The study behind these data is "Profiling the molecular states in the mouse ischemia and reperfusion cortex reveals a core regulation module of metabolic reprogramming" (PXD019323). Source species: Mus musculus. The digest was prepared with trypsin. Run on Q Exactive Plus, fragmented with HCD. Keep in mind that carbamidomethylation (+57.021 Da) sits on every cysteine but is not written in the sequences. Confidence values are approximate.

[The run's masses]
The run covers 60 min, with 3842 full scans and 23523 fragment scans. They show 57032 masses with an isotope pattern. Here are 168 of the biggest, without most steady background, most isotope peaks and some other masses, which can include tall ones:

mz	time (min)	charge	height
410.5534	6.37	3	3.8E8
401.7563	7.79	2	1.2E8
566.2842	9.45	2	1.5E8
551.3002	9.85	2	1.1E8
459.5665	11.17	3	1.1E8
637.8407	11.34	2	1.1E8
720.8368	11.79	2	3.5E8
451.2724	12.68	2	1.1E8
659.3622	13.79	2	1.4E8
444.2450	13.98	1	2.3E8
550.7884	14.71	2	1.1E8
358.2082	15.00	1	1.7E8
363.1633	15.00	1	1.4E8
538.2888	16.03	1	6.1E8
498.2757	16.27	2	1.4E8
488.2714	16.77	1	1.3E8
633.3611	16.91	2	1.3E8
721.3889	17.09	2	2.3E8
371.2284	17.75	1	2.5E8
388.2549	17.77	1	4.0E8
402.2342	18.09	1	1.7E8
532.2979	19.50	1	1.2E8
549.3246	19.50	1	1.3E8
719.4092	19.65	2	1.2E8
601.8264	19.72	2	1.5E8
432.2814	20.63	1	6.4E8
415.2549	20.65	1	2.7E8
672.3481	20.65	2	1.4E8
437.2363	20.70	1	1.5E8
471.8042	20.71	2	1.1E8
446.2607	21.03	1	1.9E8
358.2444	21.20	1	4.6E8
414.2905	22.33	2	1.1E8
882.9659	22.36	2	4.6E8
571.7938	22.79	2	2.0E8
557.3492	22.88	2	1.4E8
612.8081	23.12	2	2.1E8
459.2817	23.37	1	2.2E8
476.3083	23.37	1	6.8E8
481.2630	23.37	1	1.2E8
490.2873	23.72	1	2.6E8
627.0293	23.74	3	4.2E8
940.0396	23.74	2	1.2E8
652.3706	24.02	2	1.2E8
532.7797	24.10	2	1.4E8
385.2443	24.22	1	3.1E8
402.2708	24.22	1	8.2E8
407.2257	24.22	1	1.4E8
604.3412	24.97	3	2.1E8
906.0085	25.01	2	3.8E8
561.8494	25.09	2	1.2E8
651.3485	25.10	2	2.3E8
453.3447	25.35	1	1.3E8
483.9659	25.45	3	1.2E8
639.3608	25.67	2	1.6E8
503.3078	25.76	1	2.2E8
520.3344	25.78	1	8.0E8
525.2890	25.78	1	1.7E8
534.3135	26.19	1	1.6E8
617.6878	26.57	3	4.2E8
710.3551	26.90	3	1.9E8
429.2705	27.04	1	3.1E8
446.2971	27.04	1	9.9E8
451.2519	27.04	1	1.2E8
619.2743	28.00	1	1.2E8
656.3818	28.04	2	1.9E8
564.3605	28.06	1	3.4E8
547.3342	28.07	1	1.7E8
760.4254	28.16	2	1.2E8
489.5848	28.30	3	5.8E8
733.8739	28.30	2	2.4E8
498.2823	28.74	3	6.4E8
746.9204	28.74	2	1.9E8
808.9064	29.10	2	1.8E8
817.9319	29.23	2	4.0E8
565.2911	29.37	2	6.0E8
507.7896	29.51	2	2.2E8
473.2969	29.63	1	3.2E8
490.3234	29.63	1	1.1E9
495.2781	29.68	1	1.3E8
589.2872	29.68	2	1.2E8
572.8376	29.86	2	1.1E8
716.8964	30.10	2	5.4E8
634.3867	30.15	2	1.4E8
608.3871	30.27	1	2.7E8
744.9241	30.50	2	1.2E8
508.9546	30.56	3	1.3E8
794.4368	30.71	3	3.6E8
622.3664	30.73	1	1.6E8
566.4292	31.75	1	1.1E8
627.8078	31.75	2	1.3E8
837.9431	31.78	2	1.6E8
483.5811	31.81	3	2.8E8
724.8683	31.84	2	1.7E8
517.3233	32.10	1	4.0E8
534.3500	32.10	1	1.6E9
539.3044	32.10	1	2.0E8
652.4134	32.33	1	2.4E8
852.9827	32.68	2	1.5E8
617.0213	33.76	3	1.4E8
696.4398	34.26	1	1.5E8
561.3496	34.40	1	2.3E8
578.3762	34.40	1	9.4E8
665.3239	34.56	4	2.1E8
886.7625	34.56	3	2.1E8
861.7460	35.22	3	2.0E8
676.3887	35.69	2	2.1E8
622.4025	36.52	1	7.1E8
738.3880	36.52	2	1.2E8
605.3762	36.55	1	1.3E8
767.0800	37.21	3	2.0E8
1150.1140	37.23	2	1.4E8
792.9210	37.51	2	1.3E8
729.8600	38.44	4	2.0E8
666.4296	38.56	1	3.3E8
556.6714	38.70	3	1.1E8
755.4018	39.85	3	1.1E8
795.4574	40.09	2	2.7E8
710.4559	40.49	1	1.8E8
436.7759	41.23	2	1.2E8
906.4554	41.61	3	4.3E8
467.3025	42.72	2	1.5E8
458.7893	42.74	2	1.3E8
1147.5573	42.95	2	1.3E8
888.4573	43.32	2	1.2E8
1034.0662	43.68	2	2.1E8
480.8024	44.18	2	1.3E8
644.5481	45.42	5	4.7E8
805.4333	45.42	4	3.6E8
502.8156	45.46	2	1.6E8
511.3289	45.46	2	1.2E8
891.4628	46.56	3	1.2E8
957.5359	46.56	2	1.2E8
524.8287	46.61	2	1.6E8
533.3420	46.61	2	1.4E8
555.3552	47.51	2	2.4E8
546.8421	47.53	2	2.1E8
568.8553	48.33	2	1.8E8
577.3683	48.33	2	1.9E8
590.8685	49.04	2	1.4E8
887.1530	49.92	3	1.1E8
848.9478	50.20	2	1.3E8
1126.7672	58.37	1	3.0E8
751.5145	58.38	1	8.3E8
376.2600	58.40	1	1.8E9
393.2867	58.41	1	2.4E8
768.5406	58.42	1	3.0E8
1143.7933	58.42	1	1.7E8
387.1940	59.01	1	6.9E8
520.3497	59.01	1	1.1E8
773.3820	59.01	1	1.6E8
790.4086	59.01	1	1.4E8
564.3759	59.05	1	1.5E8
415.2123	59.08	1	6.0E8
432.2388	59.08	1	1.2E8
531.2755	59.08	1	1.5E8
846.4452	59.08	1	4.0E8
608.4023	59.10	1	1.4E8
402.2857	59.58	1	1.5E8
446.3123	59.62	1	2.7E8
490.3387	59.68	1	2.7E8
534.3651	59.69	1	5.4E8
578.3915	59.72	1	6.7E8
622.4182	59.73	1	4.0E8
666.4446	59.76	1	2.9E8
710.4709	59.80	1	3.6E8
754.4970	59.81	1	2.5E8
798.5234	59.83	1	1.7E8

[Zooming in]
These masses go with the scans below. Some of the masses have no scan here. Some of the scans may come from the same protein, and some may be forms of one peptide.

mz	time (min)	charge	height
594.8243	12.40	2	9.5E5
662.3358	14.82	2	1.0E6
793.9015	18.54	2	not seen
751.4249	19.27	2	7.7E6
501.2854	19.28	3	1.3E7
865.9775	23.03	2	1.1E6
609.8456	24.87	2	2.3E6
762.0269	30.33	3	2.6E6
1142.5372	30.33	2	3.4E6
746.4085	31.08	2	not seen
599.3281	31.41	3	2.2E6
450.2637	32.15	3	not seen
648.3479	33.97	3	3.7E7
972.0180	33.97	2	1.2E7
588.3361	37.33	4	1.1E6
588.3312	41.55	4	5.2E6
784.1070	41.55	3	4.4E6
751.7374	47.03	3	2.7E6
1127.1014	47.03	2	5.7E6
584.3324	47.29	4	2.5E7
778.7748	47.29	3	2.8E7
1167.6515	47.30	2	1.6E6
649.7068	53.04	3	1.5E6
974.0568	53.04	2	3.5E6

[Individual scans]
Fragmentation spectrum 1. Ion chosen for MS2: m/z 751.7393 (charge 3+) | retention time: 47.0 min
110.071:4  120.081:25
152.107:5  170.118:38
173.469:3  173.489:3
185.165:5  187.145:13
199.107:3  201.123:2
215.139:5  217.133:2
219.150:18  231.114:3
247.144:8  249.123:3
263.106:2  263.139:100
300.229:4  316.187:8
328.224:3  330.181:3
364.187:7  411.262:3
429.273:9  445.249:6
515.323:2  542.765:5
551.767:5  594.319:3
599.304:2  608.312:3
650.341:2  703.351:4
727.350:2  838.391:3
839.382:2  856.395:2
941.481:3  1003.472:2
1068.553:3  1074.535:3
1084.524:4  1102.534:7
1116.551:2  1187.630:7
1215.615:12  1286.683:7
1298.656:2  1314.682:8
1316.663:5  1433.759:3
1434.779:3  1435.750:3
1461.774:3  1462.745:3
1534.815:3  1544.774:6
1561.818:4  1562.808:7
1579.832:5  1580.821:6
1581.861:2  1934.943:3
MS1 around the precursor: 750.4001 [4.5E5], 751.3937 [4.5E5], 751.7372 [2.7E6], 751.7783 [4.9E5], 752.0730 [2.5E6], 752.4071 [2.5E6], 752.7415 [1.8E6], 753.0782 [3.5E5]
Fragment matches:
mz,ion
263.14,y2
120.08,imm F
219.15,a2
187.15,int(LT-CO)
1215.62,b11
429.27,int(TK(hib)L)
247.14,b2
316.19,int(TK(hib))
1314.68,b12
1102.53,b10
364.19,y3
1562.81,b14
1286.68,a12
1544.77,b14-H2O
215.14,int(LT)
551.77,b10++
542.77,b10-H2O++
703.35,b6
1084.52,b10-H2O
300.23,int(K(hib)L-CO)
608.31,b11++
328.22,int(K(hib)L)
199.11,int(PT)
249.12,int(FT)
1074.54,a10
1068.55,y18-H2O++
411.26,int(TK(hib)L-H2O)
231.11,int(FT-H2O)
599.30,b11-H2O++
201.12,int(SI)
Top hit: VFEGNRPTNSIVFTK(hib)LTPF (90%)
Protein: Glucose-6-phosphate isomerase (Gpi, P06745)

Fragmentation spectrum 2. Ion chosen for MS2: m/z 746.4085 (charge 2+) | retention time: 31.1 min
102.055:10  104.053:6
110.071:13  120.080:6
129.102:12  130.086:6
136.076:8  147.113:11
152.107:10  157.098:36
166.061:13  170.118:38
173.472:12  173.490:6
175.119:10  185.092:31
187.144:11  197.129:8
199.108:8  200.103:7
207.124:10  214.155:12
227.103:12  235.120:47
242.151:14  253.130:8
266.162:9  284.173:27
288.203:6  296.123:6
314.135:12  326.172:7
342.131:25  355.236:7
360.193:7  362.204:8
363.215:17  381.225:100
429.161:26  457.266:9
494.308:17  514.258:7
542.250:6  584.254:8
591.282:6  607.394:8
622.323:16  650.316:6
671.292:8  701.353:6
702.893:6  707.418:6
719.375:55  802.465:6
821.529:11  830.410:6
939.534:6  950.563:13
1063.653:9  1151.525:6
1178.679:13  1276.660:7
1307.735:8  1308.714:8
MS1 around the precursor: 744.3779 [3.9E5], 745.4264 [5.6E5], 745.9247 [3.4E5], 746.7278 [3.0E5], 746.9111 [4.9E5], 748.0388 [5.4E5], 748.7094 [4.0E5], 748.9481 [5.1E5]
Fragment matches:
mz,ion
381.23,y3
235.12,int(PH)
157.10,a2
185.09,b2
284.17,y2
429.16,b4
342.13,int(PED)
494.31,y4
363.22,y3-H2O
950.56,y7
110.07,imm H
1178.68,y9
227.10,int(PE)
314.14,b3
129.10,y1-H2O
821.53,y6
147.11,y1
207.12,int(PH-CO)
102.06,imm E
266.16,y2-H2O
457.27,int(LEK(hib))
1063.65,y8
1307.74,y10
199.11,int(PE-CO)
671.29,b6
607.39,y5
584.25,int(PEDLE)
296.12,b3-H2O
702.89,y11++
130.09,y1-NH3
542.25,b5
Top hit: SPEDLEK(hib)LLPHK (90%)
Protein: Glucose-6-phosphate isomerase (Gpi, P06745)

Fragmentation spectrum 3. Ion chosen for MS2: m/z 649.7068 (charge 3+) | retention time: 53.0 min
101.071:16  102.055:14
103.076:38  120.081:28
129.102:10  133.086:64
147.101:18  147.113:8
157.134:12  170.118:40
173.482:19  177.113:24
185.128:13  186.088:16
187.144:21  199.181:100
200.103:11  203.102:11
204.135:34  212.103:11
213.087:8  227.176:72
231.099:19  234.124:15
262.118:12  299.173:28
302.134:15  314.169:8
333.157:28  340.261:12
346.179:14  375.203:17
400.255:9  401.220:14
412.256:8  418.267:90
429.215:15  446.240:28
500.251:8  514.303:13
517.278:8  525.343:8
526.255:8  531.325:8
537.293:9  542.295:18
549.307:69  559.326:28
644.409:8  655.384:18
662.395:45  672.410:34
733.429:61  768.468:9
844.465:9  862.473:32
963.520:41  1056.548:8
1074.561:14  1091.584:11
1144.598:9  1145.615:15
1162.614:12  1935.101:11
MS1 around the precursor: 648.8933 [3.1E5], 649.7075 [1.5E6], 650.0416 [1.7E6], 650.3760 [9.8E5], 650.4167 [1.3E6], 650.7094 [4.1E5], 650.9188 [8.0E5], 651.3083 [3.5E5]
Fragment matches:
mz,ion
199.18,a2
418.27,y3
227.18,b2
549.31,y4
733.43,y6
662.40,y5
963.52,y8
204.14,y2
672.41,b6
862.47,y7
120.08,imm F
446.24,int(LANF)
299.17,int(LAN)
333.16,int(ANF)
231.10,int(TE)
655.38,b6-NH3
375.20,int(NFL)
186.09,int(AN)
101.07,imm Q
302.13,int(TEA)
234.12,int(NF-CO)
102.06,imm E
1074.56,y9-NH3
346.18,int(MK(hib))
185.13,int(LA)
340.26,b3
262.12,int(NF)
1162.61,y10
157.13,int(LA-CO)
1091.58,y9
200.10,int(AQ)
203.10,int(TE-CO)
129.10,y1-H2O
1144.60,y10-H2O
844.47,y7-H2O
768.47,b7-NH3
537.29,y9-H2O++
400.26,y3-H2O
412.26,int(LLAN)
213.09,int(TE-H2O)
147.11,y1
525.34,b5
Top hit: ILLANFLAQTEALMK(hib)GK (90%)
Protein: Glucose-6-phosphate isomerase (Gpi, P06745)

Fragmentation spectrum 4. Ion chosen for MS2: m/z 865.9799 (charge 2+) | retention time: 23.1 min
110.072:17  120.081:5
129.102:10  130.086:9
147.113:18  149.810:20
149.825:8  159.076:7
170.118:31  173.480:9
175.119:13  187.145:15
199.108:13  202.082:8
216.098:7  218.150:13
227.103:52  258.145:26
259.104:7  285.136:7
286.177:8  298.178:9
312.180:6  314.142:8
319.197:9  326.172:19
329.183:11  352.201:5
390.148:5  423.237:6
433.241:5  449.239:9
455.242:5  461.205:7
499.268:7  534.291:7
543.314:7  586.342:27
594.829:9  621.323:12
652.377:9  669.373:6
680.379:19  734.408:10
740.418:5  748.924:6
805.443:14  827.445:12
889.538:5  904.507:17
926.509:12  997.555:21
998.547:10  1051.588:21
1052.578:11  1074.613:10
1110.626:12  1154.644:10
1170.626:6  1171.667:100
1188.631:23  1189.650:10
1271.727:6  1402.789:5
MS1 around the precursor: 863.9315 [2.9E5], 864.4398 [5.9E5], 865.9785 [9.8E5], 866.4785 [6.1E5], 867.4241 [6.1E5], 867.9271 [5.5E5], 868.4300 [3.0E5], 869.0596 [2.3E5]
Fragment matches:
mz,ion
258.15,b3
1188.63,y11
997.56,b9
1051.59,y10
680.38,b6
147.11,y1
904.51,y9
110.07,imm H
805.44,y8
218.15,y2
1110.63,b10
827.45,b7
621.32,y6
926.51,b8
329.18,b4
734.41,y7
129.10,y1-H2O
652.38,a6
594.83,y11++
130.09,y1-NH3
319.20,y3
286.18,int(AK(hib))
285.14,int(HF)
534.29,y5
499.27,b9++
159.08,b2
216.10,int(TN)
543.31,b5
423.24,int(AK(hib)H)
1170.63,y11-H2O
433.24,y4
455.24,b8-NH3++
352.20,int(K(hib)H)
120.08,imm F
1402.79,y12
Top hit: SAVAK(hib)HFVALSTNTAK (90%)
Protein: Glucose-6-phosphate isomerase (Gpi, P06745)

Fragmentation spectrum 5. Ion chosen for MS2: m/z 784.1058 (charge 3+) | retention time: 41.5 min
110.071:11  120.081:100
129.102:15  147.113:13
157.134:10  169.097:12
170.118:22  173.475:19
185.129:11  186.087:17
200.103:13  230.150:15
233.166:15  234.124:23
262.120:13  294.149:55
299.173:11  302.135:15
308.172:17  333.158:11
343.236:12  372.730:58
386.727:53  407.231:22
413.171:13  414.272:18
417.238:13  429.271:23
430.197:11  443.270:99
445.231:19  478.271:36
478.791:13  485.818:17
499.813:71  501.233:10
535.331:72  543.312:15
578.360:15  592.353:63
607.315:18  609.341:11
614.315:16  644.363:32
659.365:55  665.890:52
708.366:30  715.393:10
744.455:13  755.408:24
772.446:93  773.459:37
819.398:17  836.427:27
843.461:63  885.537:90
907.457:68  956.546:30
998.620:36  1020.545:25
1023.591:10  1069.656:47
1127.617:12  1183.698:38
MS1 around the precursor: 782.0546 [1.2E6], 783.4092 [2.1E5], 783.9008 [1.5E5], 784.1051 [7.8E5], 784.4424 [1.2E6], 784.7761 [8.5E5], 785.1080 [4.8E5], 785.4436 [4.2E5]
Fragment matches:
mz,ion
120.08,imm F
443.27,b7++
772.45,b6
885.54,b7
535.33,b9++
499.81,b8++
907.46,y8
592.35,b10++
843.46,y8-CH4SO
659.37,b5
294.15,y2
386.73,b6++
665.89,b11++
1069.66,b9
1183.70,b10
478.27,y4
998.62,b8
644.36,y6-CH4SO
708.37,y6
956.55,y9-CH4SO
836.43,y7
1020.55,y9
234.12,int(NF-CO)
407.23,y3
445.23,b4
607.32,y5
414.27,y4-CH4SO
186.09,int(AN)
308.17,b3
819.40,y7-NH3
230.15,y2-CH4SO
302.14,int(TEA)
543.31,y5-CH4SO
129.10,y1-H2O
417.24,a4
262.12,int(NF)
200.10,int(AQ)
744.46,a6
147.11,y1
343.24,y3-CH4SO
430.20,int(AQTE)
110.07,imm H
299.17,int(LAN)
185.13,int(LA)
333.16,int(ANF)
157.13,int(LA-CO)
Top hit: GLHHK(hib)ILLANFLAQTEALM(ox)K (90%)
Protein: Glucose-6-phosphate isomerase (Gpi, P06745)

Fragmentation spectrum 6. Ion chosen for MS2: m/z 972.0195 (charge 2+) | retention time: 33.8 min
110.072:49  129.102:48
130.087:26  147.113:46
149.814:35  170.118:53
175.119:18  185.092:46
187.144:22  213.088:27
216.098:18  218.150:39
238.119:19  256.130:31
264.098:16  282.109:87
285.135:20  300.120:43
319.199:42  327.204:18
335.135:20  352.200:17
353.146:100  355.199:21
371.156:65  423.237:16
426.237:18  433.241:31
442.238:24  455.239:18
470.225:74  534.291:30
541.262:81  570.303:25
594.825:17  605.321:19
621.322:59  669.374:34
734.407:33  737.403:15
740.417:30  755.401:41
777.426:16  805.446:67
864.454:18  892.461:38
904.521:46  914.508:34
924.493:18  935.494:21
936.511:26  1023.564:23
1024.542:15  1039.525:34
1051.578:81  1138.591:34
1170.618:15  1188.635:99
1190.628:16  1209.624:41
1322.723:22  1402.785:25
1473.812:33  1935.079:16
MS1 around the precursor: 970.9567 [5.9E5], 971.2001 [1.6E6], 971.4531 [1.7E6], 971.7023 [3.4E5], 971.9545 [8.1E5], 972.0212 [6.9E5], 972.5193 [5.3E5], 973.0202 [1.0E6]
Against scan 4, this peptide measures about 212.08 Da heavier. The peaks in common include that scan's y6, y7, y8, y9, y10, y11, y11++ and y12. Shifted by that mass: scan 4's b2 to 371.16 (b4 here), b3 to 470.23 (b5 here), b4 to 541.26 (b6 here), b5 to 755.40 (b7 here), b6 to 892.46 (b8 here).
Fragment matches:
mz,ion
353.15,b4-H2O
1188.64,y11
282.11,b3-H2O
541.26,b6
1051.58,y10
470.23,b5
805.45,y8
371.16,b4
621.32,y6
110.07,imm H
129.10,y1-H2O
147.11,y1
904.52,y9
185.09,a2
300.12,b3
319.20,y3
1209.62,b11
755.40,b7
218.15,y2
892.46,b8
1039.53,b9
914.51,y17++
1138.59,b10
734.41,y7
1473.81,y13
256.13,int(PSA)
433.24,y4
534.29,y5
213.09,b2
130.09,y1-NH3
1402.79,y12
570.30,int(AK(hib)HF)
1322.72,b12
355.20,int(PSAV)
285.14,int(HF)
238.12,int(PSA-H2O)
605.32,b11++
426.24,int(PSAVA)
455.24,int(HFVA)
216.10,int(TN)
352.20,int(K(hib)H)
594.83,y11++
423.24,int(AK(hib)H)
737.40,y13++
1170.62,y11-H2O
Top hit: DPSAVAK(hib)HFVALSTNTAK (90%)
Protein: Glucose-6-phosphate isomerase (Gpi, P06745)

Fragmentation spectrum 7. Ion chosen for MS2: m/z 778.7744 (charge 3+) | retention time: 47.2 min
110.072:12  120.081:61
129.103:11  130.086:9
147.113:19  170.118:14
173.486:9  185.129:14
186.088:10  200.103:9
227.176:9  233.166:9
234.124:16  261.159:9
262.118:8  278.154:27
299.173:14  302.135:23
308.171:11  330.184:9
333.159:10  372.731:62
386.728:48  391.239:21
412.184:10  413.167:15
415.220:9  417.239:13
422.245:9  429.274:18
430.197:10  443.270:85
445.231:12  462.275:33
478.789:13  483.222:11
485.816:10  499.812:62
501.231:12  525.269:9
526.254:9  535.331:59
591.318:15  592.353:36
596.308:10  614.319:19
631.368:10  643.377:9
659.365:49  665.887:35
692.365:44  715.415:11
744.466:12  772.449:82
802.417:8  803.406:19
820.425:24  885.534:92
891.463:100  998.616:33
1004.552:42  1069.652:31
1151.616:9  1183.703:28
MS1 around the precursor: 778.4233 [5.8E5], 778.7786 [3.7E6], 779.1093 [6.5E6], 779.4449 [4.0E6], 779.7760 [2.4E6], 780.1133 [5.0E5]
Relative to scan 5, the neutral mass is about 15.99 Da lighter. Shared peaks include that scan's b8, b8++, b9, b9++, b10, b10++, b11++ and y1. Moved by the same mass: scan 5's y2 to 278.15, y3 to 391.24, y4 to 462.28, y5 to 591.32, y6 to 692.37.
Fragment matches:
mz,ion
891.46,y8
885.53,b7
443.27,b7++
772.45,b6
499.81,b8++
120.08,imm F
535.33,b9++
659.37,b5
386.73,b6++
692.37,y6
1004.55,y9
592.35,b10++
665.89,b11++
998.62,b8
462.28,y4
1069.65,b9
1183.70,b10
278.15,y2
820.43,y7
302.14,int(TEA)
391.24,y3
803.41,y7-NH3
147.11,y1
234.12,int(NF-CO)
591.32,y5
185.13,int(LA)
299.17,int(LAN)
417.24,a4
110.07,imm H
445.23,b4
129.10,y1-H2O
308.17,b3
631.37,a5
333.16,int(ANF)
430.20,int(AQTE)
186.09,int(AN)
330.18,b5++
130.09,y1-NH3
227.18,int(IL)
200.10,int(AQ)
261.16,int(FL)
233.17,int(FL-CO)
415.22,int(TEAL)
1151.62,y10
262.12,int(NF)
802.42,y7-H2O
Top hit: GLHHK(hib)ILLANFLAQTEALMK (90%)
Protein: Glucose-6-phosphate isomerase (Gpi, P06745)

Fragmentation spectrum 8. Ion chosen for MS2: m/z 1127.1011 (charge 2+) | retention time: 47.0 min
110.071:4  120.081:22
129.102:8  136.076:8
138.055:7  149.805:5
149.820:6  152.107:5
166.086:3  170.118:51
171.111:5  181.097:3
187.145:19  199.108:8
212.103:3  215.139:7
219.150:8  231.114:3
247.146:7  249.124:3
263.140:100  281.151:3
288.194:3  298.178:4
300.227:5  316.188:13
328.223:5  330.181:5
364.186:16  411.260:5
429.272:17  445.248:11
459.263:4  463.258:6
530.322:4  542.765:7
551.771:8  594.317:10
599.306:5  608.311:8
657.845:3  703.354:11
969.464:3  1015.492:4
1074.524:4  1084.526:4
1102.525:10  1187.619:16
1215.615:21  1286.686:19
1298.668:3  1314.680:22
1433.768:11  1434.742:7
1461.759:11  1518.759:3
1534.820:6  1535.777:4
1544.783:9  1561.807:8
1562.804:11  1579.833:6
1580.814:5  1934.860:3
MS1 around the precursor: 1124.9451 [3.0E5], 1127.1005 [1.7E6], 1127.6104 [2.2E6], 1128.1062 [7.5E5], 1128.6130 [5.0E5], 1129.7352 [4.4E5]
The same neutral mass as scan 1, in a different charge state and at about the same time. The peaks in common include that scan's b10, b10++, b11, b11++, b12, b14, y2 and y3.
Fragment matches:
mz,ion
263.14,y2
1314.68,b12
120.08,imm F
1215.62,b11
1286.69,a12
187.15,int(LT-CO)
429.27,int(TK(hib)L)
364.19,y3
1187.62,a11
316.19,int(TK(hib))
1562.80,b14
445.25,int(FTK(hib)-H2O)
1461.76,b13
703.35,b6
1102.53,b10
1544.78,b14-H2O
551.77,b10++
219.15,a2
608.31,b11++
199.11,int(PT)
247.15,b2
215.14,int(LT)
542.77,b10-H2O++
463.26,int(FTK(hib))
300.23,int(K(hib)L-CO)
328.22,int(K(hib)L)
599.31,b11-H2O++
411.26,int(TK(hib)L-H2O)
1015.49,b9
530.32,int(TK(hib)LT)
298.18,int(TK(hib)-H2O)
459.26,y4-H2O
1084.53,b10-H2O
249.12,int(FT)
657.85,b12++
288.19,int(TK(hib)-CO)
166.09,y1
181.10,int(PT-H2O)
231.11,int(FT-H2O)
Top hit: VFEGNRPTNSIVFTK(hib)LTPF (90%)
Protein: Glucose-6-phosphate isomerase (Gpi, P06745)

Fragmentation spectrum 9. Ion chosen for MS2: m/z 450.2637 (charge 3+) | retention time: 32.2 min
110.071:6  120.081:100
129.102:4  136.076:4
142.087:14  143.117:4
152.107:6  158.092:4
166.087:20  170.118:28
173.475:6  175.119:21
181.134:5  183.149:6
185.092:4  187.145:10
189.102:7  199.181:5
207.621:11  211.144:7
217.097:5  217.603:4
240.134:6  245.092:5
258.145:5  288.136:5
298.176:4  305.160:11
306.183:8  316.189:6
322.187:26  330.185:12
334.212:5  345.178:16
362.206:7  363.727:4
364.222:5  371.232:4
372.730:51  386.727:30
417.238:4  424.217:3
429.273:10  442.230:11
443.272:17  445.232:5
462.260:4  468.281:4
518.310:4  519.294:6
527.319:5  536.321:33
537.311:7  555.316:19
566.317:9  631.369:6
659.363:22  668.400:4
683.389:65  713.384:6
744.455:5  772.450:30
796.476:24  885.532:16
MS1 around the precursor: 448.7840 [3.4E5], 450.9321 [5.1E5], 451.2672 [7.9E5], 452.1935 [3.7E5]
Against scan 7, the neutral mass is about 985.53 Da lighter. The peaks in common include that scan's b4, b5, b5++, b6, b6++, b7 and b7++. Shifted by that mass: that scan's y10 to 166.09 (y1 here).
Fragment matches:
mz,ion
120.08,imm F
386.73,b6++
772.45,b6
659.36,b5
166.09,y1
443.27,b7++
885.53,b7
330.19,b5++
110.07,imm H
631.37,a5
744.46,a6
445.23,b4
143.12,a2
417.24,a4
Top hit: GLHHK(hib)ILLANF (90%)
Protein: Glucose-6-phosphate isomerase (Gpi, P06745)

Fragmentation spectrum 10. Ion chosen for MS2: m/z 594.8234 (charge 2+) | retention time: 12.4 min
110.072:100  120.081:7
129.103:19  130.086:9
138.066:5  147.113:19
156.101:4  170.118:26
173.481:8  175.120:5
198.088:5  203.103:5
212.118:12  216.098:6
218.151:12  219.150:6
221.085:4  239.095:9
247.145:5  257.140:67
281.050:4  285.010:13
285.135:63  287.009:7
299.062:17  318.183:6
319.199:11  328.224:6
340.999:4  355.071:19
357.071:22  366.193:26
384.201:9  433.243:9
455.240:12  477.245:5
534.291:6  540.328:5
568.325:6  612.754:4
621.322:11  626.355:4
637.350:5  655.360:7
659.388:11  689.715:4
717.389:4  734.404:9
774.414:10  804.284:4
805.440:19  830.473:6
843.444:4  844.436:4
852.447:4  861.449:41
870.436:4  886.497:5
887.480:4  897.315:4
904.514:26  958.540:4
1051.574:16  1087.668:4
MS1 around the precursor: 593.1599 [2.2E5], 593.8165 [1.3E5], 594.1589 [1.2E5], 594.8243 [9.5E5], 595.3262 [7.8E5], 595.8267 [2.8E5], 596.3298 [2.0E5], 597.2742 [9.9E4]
Against scan 4, the neutral mass is about 542.31 Da lighter. Recurring here: that scan's y3, y4, y5, y6, y7, y8, y9 and y10. Moved by the same mass: scan 4's b7 to 285.14 (b2 here), b8 to 384.20 (b3 here), b9 to 455.24 (b4 here), b10 to 568.33 (b5 here).
Fragment matches:
mz,ion
110.07,imm H
257.14,a2
285.14,b2
904.51,y9
366.19,b3-H2O
805.44,y8
129.10,y1-H2O
147.11,y1
1051.57,y10
218.15,y2
455.24,b4
319.20,y3
621.32,y6
384.20,b3
433.24,y4
130.09,y1-NH3
734.40,y7
120.08,imm F
655.36,b6
534.29,y5
216.10,int(TN)
568.33,b5
318.18,int(FVA)
219.15,int(FV-CO)
886.50,y9-H2O
477.25,b9-H2O++
198.09,int(TN-H2O)
540.33,a5
247.15,int(FV)
637.35,b6-H2O
717.39,y7-NH3
870.44,b8
887.48,y9-NH3
852.45,b8-H2O
Top hit: HFVALSTNTAK (99%)
Protein: Glucose-6-phosphate isomerase (Gpi, P06745)

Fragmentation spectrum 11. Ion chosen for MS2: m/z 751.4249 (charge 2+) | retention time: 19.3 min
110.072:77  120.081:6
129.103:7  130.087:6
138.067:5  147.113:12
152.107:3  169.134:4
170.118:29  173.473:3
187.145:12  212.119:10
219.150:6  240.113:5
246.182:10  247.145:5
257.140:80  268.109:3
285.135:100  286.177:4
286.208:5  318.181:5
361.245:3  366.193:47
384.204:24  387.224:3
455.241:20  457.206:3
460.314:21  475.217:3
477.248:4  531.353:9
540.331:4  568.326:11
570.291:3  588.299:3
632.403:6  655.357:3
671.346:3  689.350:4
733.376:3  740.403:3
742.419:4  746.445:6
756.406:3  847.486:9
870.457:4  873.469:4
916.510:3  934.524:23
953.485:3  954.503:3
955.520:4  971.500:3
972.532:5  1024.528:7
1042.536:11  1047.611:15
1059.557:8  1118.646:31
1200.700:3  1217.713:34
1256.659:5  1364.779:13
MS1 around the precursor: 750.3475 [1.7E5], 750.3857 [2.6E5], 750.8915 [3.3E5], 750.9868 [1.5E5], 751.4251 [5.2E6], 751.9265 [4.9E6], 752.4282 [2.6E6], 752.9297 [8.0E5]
Relative to scan 10, this peptide measures about 313.20 Da heavier. Shared peaks include scan 10's b2, b3, b4, b5, b6, b8 and y1. Shifted by that mass: that scan's y2 to 531.35 (y4 here), y3 to 632.40 (y5 here), y4 to 746.45 (y6 here), y5 to 847.49 (y7 here), y6 to 934.52 (y8 here).
Fragment matches:
mz,ion
285.14,b2
257.14,a2
110.07,imm H
366.19,b3-H2O
1217.71,y11
1118.65,y10
384.20,b3
934.52,y8
460.31,y3
455.24,b4
1047.61,y9
1364.78,y12
147.11,y1
1042.54,b10
568.33,b5
246.18,y2
847.49,y7
531.35,y4
129.10,y1-H2O
1024.53,b10-H2O
219.15,int(FV-CO)
632.40,y5
120.08,imm F
130.09,y1-NH3
746.45,y6
247.15,int(FV)
1256.66,b11
318.18,int(FVA)
286.18,int(AK(hib))
870.46,b8
742.42,parent-H2O++
477.25,b9-H2O++
540.33,a5
971.50,b9
953.49,b9-H2O
387.22,int(TAK(hib))
655.36,b6
756.41,b7
916.51,y8-H2O
Top hit: HFVALSTNTAK(hib)VK (90%)
Protein: Glucose-6-phosphate isomerase (Gpi, P06745)

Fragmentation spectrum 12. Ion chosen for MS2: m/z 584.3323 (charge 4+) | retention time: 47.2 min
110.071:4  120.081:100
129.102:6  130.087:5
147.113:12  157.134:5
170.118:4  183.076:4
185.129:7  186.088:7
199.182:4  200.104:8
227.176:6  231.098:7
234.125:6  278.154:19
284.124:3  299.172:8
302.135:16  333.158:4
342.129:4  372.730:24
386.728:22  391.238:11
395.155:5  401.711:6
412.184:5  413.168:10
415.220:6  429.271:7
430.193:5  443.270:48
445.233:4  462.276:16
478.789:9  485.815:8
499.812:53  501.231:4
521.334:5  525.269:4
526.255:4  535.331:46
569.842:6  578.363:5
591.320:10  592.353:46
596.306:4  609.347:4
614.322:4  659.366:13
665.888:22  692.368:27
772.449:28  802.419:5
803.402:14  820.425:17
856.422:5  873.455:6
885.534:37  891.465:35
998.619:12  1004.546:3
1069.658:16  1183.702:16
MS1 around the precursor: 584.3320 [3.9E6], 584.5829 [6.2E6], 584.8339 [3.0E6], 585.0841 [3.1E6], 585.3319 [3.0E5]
The same neutral mass as scan 7, in a different charge state and at about the same time. The peaks in common include scan 7's y2, y3, y4, y5, y6, y7, y8 and y9.
Fragment matches:
mz,ion
120.08,imm F
499.81,b8++
443.27,b7++
535.33,b9++
592.35,b10++
885.53,b7
891.47,y8
772.45,b6
692.37,y6
386.73,b6++
665.89,b11++
278.15,y2
820.43,y7
462.28,y4
1183.70,b10
302.14,int(TEA)
1069.66,b9
803.40,y7-NH3
659.37,b5
998.62,b8
147.11,y1
391.24,y3
591.32,y5
200.10,int(AQ)
299.17,int(LAN)
185.13,int(LA)
186.09,int(AN)
231.10,int(TE)
129.10,y1-H2O
227.18,int(IL)
873.46,y8-H2O
401.71,y7-H2O++
415.22,int(TEAL)
430.19,int(AQTE)
157.13,int(LA-CO)
130.09,y1-NH3
802.42,y7-H2O
333.16,int(ANF)
199.18,int(IL-CO)
445.23,b4
110.07,imm H
1004.55,y9
284.12,int(TEA-H2O)
Top hit: GLHHK(hib)ILLANFLAQTEALMK (90%)
Protein: Glucose-6-phosphate isomerase (Gpi, P06745)

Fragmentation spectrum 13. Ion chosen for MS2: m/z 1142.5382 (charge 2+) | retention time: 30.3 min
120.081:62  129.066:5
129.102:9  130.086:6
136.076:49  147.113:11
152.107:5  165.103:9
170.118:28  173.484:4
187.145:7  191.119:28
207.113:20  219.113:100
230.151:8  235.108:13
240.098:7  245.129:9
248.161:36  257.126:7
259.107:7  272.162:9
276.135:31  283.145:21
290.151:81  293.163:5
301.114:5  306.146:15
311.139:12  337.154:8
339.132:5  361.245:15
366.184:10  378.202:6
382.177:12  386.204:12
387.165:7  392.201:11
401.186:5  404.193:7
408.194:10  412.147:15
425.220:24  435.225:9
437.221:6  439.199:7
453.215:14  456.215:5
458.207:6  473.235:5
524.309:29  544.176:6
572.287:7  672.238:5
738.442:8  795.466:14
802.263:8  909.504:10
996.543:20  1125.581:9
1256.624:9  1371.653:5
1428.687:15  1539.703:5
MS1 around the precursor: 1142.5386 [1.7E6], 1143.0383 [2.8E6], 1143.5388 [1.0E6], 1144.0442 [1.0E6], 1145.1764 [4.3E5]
Fragment matches:
mz,ion
219.11,b2
290.15,b3
120.08,imm F
136.08,imm Y
248.16,y2
276.14,int(FQ)
524.31,y4
191.12,a2
425.22,a4
283.15,int(YF-CO)
996.54,y8
207.11,int(AY-CO)
361.25,y3
306.15,int(AAY)
795.47,y6
453.22,b4
235.11,int(AY)
311.14,int(YF)
382.18,int(AYF)
386.20,int(NGK(hib))
147.11,y1
909.50,y7
129.10,y1-H2O
435.23,int(GK(hib)Y)
1125.58,y9
1256.62,y10
272.16,int(GK(hib))
738.44,y5
230.15,y2-H2O
439.20,int(YFQ)
259.11,int(SNG)
404.19,int(FQQ)
257.13,int(QQ)
378.20,int(K(hib)Y)
130.09,y1-NH3
473.24,int(SNGK(hib))
1539.70,y13-NH3
1371.65,y11
301.11,int(QGD)
Top hit: FAAYFQQGDMESNGK(hib)YITK (90%)
Protein: Glucose-6-phosphate isomerase (Gpi, P06745)

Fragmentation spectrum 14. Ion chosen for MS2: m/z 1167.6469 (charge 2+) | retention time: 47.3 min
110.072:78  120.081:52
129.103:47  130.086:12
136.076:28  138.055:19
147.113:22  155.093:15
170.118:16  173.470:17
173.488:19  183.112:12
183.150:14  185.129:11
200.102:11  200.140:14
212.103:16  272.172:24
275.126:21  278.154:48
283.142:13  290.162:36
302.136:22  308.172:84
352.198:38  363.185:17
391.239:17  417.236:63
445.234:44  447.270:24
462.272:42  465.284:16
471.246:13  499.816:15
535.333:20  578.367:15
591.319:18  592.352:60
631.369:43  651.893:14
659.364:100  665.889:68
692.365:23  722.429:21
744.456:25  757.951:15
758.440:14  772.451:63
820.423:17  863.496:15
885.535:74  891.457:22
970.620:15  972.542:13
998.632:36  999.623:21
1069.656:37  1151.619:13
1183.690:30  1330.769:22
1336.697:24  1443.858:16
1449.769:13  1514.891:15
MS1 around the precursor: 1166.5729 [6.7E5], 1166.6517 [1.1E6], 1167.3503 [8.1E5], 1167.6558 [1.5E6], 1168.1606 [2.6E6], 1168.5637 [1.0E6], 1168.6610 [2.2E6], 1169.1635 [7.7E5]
Same neutral mass as scan 12, in a different charge state and at about the same time. The peaks in common include scan 12's y1, y2, y3, y4, y5, y6, y7 and y8.
Fragment matches:
mz,ion
659.36,b5
308.17,b3
110.07,imm H
885.54,b7
665.89,b11++
417.24,a4
772.45,b6
592.35,b10++
120.08,imm F
278.15,y2
129.10,y1-H2O
445.23,b4
631.37,a5
462.27,y4
352.20,int(HK(hib))
1069.66,b9
290.16,b3-H2O
1183.69,b10
744.46,a6
1336.70,y12
692.37,y6
147.11,y1
891.46,y8
1330.77,b11
302.14,int(TEA)
722.43,b12++
275.13,int(HH)
591.32,y5
391.24,y3
820.42,y7
465.28,int(HK(hib)I)
1443.86,b12
757.95,b13++
578.37,int(HK(hib)IL)
863.50,b15-H2O++
1514.89,b13
1449.77,y13
972.54,b17++
1151.62,y10
130.09,y1-NH3
185.13,int(LA)
200.10,int(AQ)
Top hit: GLHHK(hib)ILLANFLAQTEALMK (90%)
Protein: Glucose-6-phosphate isomerase (Gpi, P06745)

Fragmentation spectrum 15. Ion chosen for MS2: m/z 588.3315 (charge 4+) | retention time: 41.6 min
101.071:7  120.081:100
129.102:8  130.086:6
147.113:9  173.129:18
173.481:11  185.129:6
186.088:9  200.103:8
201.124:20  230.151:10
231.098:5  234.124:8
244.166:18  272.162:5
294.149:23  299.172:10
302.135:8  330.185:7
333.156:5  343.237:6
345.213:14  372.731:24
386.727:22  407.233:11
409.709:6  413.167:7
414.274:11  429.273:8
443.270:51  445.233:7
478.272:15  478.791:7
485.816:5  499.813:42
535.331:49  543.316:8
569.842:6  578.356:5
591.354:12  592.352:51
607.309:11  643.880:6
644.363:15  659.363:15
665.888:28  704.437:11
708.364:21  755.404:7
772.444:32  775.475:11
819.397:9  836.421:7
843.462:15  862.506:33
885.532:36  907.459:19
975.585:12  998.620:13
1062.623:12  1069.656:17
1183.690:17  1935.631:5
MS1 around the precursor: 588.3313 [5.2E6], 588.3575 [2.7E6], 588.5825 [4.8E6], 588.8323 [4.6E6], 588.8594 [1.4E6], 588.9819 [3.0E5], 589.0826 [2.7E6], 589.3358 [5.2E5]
The same neutral mass as scan 5, in a different charge state and at about the same time. Recurring here: that scan's y1, y2, y3, y4, y5, y6, y7 and y8.
Fragment matches:
mz,ion
120.08,imm F
443.27,b7++
592.35,b10++
535.33,b9++
499.81,b8++
885.53,b7
772.44,b6
665.89,b11++
294.15,y2
386.73,b6++
708.36,y6
907.46,y8
1069.66,b9
1183.69,b10
478.27,y4
659.36,b5
843.46,y8-CH4SO
644.36,y6-CH4SO
998.62,b8
607.31,y5
407.23,y3
414.27,y4-CH4SO
299.17,int(LAN)
230.15,y2-CH4SO
186.09,int(AN)
819.40,y7-NH3
147.11,y1
543.32,y5-CH4SO
200.10,int(AQ)
129.10,y1-H2O
302.14,int(TEA)
101.07,imm Q
445.23,b4
836.42,y7
330.19,b5++
185.13,int(LA)
409.71,y7-H2O++
343.24,y3-CH4SO
130.09,y1-NH3
333.16,int(ANF)
231.10,int(TE)
Top hit: GLHHK(hib)ILLANFLAQTEALM(ox)K (90%)
Protein: Glucose-6-phosphate isomerase (Gpi, P06745)

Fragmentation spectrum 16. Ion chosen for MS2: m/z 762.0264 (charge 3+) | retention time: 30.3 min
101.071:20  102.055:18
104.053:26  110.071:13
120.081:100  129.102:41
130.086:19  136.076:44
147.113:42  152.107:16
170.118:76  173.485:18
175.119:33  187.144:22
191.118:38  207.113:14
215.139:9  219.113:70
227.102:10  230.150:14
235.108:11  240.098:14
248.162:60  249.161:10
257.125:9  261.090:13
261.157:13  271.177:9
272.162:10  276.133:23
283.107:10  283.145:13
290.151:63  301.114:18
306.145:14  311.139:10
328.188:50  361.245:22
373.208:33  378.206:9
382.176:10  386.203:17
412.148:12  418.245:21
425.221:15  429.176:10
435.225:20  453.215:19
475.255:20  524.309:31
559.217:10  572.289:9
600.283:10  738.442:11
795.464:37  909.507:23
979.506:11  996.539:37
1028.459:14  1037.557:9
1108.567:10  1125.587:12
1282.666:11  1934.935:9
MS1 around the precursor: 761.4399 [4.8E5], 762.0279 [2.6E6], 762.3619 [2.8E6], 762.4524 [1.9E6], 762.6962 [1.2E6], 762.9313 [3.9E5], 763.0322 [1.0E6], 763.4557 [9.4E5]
Same neutral mass as scan 13, at another charge and at about the same time. Recurring here: that scan's y2, y3, y4, y5, y6, y7, y8 and y9.
Fragment matches:
mz,ion
120.08,imm F
219.11,b2
290.15,b3
248.16,y2
136.08,imm Y
147.11,y1
129.10,y1-H2O
191.12,a2
996.54,y8
795.46,y6
524.31,y4
104.05,imm M
909.51,y7
276.13,int(FQ)
361.25,y3
187.14,int(IT-CO)
435.23,int(GK(hib)Y)
101.07,imm Q
130.09,y1-NH3
453.22,b4
102.06,imm E
301.11,int(QGD)
386.20,int(NGK(hib))
425.22,a4
207.11,int(AY-CO)
230.15,y2-H2O
306.15,int(AAY)
1028.46,b9
283.15,int(YF-CO)
261.09,int(ME)
1125.59,y9
235.11,int(AY)
738.44,y5
979.51,y8-NH3
382.18,int(AYF)
272.16,int(GK(hib))
429.18,int(QQGD)
311.14,int(YF)
600.28,b5
572.29,a5
257.13,int(QQ)
215.14,int(IT)
378.21,int(K(hib)Y)
Top hit: FAAYFQQGDMESNGK(hib)YITK (90%)
Protein: Glucose-6-phosphate isomerase (Gpi, P06745)

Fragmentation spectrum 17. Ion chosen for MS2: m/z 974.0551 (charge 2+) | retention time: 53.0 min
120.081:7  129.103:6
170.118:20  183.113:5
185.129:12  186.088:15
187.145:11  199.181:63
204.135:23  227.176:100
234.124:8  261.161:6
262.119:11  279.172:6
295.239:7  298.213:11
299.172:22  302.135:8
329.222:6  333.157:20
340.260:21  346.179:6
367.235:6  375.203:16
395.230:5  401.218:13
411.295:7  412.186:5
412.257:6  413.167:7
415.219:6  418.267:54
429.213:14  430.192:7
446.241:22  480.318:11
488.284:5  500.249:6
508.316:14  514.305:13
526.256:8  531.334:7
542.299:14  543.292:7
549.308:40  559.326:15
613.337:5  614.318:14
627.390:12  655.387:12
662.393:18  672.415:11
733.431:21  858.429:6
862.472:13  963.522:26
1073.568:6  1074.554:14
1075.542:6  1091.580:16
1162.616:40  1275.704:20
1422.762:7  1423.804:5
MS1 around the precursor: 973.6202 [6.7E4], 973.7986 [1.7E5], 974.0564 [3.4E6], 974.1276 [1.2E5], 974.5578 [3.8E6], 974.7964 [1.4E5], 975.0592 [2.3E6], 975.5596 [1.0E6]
The same neutral mass as scan 3, at another charge and at about the same time. The peaks in common include that scan's y3, y4, y5, y6, y7, y8, y9 and y10.
Fragment matches:
mz,ion
227.18,b2
199.18,a2
418.27,y3
1162.62,y10
549.31,y4
963.52,y8
204.14,y2
299.17,int(LAN)
446.24,int(LANF)
340.26,b3
733.43,y6
333.16,int(ANF)
1275.70,y11
662.39,y5
1091.58,y9
375.20,int(NFL)
186.09,int(AN)
508.32,b5-NH3
1074.55,y9-NH3
862.47,y7
185.13,int(LA)
655.39,b6-NH3
298.21,int(LLA)
262.12,int(NF)
672.42,b6
302.14,int(TEA)
234.12,int(NF-CO)
411.30,b4
430.19,int(AQTE)
120.08,imm F
1422.76,y12
412.26,int(LLAN)
1073.57,y9-H2O
346.18,int(MK(hib))
261.16,int(FL)
415.22,int(TEAL)
129.10,y1-H2O
Top hit: ILLANFLAQTEALMK(hib)GK (90%)
Protein: Glucose-6-phosphate isomerase (Gpi, P06745)

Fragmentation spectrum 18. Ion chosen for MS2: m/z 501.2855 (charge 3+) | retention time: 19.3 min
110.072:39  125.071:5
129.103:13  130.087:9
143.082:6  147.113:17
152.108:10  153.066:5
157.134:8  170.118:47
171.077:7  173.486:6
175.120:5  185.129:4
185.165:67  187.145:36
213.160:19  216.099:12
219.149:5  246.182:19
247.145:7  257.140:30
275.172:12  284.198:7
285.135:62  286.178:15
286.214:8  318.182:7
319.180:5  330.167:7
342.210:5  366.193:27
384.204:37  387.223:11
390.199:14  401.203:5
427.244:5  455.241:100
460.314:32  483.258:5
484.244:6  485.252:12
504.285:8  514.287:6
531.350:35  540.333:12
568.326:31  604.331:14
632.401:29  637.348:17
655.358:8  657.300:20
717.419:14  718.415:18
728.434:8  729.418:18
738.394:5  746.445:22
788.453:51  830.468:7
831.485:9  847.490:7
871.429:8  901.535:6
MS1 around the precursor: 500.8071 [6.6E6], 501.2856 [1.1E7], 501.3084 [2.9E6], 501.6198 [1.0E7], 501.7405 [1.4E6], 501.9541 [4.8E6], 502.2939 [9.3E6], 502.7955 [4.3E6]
The same neutral mass as scan 11, at another charge and at about the same time. Shared peaks include scan 11's b6, y1, y2, y3, y4, y5, y6 and y7.
Fragment matches:
mz,ion
455.24,b4
285.14,b2
110.07,imm H
384.20,b3
531.35,y4
460.31,y3
568.33,b5
257.14,a2
632.40,y5
366.19,b3-H2O
746.45,y6
246.18,y2
729.42,y6-NH3
147.11,y1
637.35,b6-H2O
286.18,int(AK(hib))
129.10,y1-H2O
216.10,int(TN)
540.33,a5
387.22,int(TAK(hib))
130.09,y1-NH3
655.36,b6
728.43,y6-H2O
157.13,int(AL-CO)
247.15,int(FV)
284.20,int(VAL)
830.47,y7-NH3
318.18,int(FVA)
847.49,y7
427.24,a4
319.18,b6-H2O++
738.39,b7-H2O
219.15,int(FV-CO)
185.13,int(AL)
Top hit: HFVALSTNTAK(hib)VK (90%)
Protein: Glucose-6-phosphate isomerase (Gpi, P06745)

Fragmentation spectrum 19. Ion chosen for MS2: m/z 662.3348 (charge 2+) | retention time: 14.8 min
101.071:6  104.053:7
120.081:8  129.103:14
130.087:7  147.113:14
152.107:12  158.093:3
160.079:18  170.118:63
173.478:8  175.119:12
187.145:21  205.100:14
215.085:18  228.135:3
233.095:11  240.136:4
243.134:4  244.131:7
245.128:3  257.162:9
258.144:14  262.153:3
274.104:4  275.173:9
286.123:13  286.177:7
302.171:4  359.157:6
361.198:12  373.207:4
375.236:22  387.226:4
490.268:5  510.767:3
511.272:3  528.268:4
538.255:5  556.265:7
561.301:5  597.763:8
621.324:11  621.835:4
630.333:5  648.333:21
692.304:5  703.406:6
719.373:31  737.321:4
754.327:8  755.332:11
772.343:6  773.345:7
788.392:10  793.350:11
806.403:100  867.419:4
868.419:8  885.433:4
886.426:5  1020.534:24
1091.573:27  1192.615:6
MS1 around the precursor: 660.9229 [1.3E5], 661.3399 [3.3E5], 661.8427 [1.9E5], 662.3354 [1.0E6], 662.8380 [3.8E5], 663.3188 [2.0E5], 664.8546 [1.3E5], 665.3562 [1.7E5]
Fragment matches:
mz,ion
806.40,y8
719.37,y7
1091.57,y10
1020.53,y9
375.24,y3
648.33,y6
215.09,b2-H2O
205.10,a2
286.12,b3-H2O
175.12,y1
233.10,b2
788.39,y8-H2O
286.18,int(AK(hib))
104.05,imm M
1192.62,y11
490.27,y4
561.30,y5
274.10,int(SAD)
302.17,int(K(hib)S)
373.21,int(AK(hib)S)
387.23,int(TAK(hib))
245.13,y2-NH3
158.09,y1-NH3
511.27,y9++ isotope
510.77,y9++
262.15,y2
Top hit: MTAK(hib)SASADLSR (90%)
Protein: Microtubule-associated protein 4 (Map4, P27546)

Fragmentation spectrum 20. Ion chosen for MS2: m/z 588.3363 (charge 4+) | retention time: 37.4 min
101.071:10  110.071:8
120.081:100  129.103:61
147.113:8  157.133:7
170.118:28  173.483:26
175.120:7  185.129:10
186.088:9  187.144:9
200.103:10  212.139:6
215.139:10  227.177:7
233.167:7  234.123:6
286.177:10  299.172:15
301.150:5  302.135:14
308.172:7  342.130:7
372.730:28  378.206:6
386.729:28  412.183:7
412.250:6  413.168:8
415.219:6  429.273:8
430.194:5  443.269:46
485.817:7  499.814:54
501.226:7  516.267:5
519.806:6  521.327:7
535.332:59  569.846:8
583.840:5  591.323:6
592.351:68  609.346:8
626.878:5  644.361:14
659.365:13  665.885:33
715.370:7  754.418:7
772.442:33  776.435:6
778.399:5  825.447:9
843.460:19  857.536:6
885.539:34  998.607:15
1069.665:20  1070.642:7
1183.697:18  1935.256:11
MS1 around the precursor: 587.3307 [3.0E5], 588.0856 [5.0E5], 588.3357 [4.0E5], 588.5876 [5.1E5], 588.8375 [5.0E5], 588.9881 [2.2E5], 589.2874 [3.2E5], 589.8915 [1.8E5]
Fragment matches:
mz,ion
120.08,imm F
592.35,b10++
129.10,y1-H2O
535.33,b9++
499.81,b8++
443.27,b7++
885.54,b7
665.89,b11++
772.44,b6
386.73,b6++
1069.67,b9
843.46,y8-CH4SO
1183.70,b10
299.17,int(LAN)
998.61,b8
302.14,int(TEA)
644.36,y6-CH4SO
659.37,b5
185.13,int(LA)
101.07,imm Q
200.10,int(AQ)
186.09,int(AN)
110.07,imm H
147.11,y1
308.17,b3
227.18,int(IL)
157.13,int(LA-CO)
415.22,int(TEAL)
857.54,a7
430.19,int(AQTE)
583.84,b10-NH3++
301.15,int(AQT)
Top hit: GLHHK(hib)ILLANFLAQTEALM(ox)K (40%); or something unlisted (60%)
Protein: Glucose-6-phosphate isomerase (Gpi, P06745), if the peptide is right

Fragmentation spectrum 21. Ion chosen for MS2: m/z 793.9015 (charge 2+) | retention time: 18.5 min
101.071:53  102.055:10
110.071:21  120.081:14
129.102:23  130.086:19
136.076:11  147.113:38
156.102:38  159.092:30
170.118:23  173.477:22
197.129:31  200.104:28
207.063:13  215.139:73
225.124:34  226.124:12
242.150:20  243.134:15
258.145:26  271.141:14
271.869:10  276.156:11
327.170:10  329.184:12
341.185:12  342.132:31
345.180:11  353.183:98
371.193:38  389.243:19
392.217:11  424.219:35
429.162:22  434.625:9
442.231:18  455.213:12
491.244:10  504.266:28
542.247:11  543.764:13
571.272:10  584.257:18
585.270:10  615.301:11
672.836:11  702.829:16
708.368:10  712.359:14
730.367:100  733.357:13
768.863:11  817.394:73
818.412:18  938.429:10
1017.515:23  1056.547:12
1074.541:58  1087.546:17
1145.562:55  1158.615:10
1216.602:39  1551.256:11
Fragment matches:
mz,ion
730.37,y6
353.18,b3-H2O
215.14,a2
817.39,y7
1074.54,y9
1145.56,y10
101.07,imm Q
1216.60,y11
147.11,y1
371.19,b3
424.22,b4-H2O
225.12,b2-H2O
342.13,int(PED)
200.10,int(QA)
504.27,y4
258.15,y2-H2O
129.10,y1-H2O
1017.52,y8
429.16,int(SPED)
242.15,int(LQ)
389.24,y3
130.09,y1-NH3
442.23,b4
584.26,int(PEDLE)
243.13,b2
271.14,int(QAA)
712.36,y6-H2O
455.21,int(PEDL)
329.18,int(AGK(lac))
672.84,y12++
615.30,y5-H2O
276.16,y2
345.18,int(GK(lac)S)
102.06,a1
Top hit: ELQAAGK(lac)SPEDLEK (90%)
Protein: Glucose-6-phosphate isomerase (Gpi, P06745)

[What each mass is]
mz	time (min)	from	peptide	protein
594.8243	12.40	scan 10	HFVALSTNTAK	Gpi
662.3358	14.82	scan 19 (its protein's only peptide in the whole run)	MTAK(hib)SASADLSR	Map4 (rests on one peptide)
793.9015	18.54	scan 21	ELQAAGK(lac)SPEDLEK	Gpi
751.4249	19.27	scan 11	HFVALSTNTAK(hib)VK	Gpi
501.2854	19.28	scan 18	HFVALSTNTAK(hib)VK	Gpi
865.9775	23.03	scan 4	SAVAK(hib)HFVALSTNTAK	Gpi
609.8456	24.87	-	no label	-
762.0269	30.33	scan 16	FAAYFQQGDMESNGK(hib)YITK	Gpi
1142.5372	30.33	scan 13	FAAYFQQGDMESNGK(hib)YITK	Gpi
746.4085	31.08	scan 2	SPEDLEK(hib)LLPHK	Gpi
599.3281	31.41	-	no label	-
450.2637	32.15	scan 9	GLHHK(hib)ILLANF	Gpi
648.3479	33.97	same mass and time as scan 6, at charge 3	DPSAVAK(hib)HFVALSTNTAK	Gpi
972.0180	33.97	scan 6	DPSAVAK(hib)HFVALSTNTAK	Gpi
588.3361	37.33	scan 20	GLHHK(hib)ILLANFLAQTEALM(ox)K (only a guess)	Gpi, if the peptide is right
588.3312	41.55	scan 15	GLHHK(hib)ILLANFLAQTEALM(ox)K	Gpi
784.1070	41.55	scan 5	GLHHK(hib)ILLANFLAQTEALM(ox)K	Gpi
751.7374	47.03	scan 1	VFEGNRPTNSIVFTK(hib)LTPF	Gpi
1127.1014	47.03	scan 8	VFEGNRPTNSIVFTK(hib)LTPF	Gpi
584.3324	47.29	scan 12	GLHHK(hib)ILLANFLAQTEALMK	Gpi
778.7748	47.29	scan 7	GLHHK(hib)ILLANFLAQTEALMK	Gpi
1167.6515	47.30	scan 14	GLHHK(hib)ILLANFLAQTEALMK	Gpi
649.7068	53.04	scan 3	ILLANFLAQTEALMK(hib)GK	Gpi
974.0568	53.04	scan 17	ILLANFLAQTEALMK(hib)GK	Gpi

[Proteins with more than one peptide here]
- Scans 1, 2, 3, 4, 5, 6, 7, 8, 9, 10, 11, 12, 13, 14, 15, 16, 17, 18 and 21: 11 peptides of Glucose-6-phosphate isomerase (Gpi, P06745). These scans cover residues 235-254, 348-366, 419-440 and 448-485 of its 558 residues. Scan 20 may belong here too.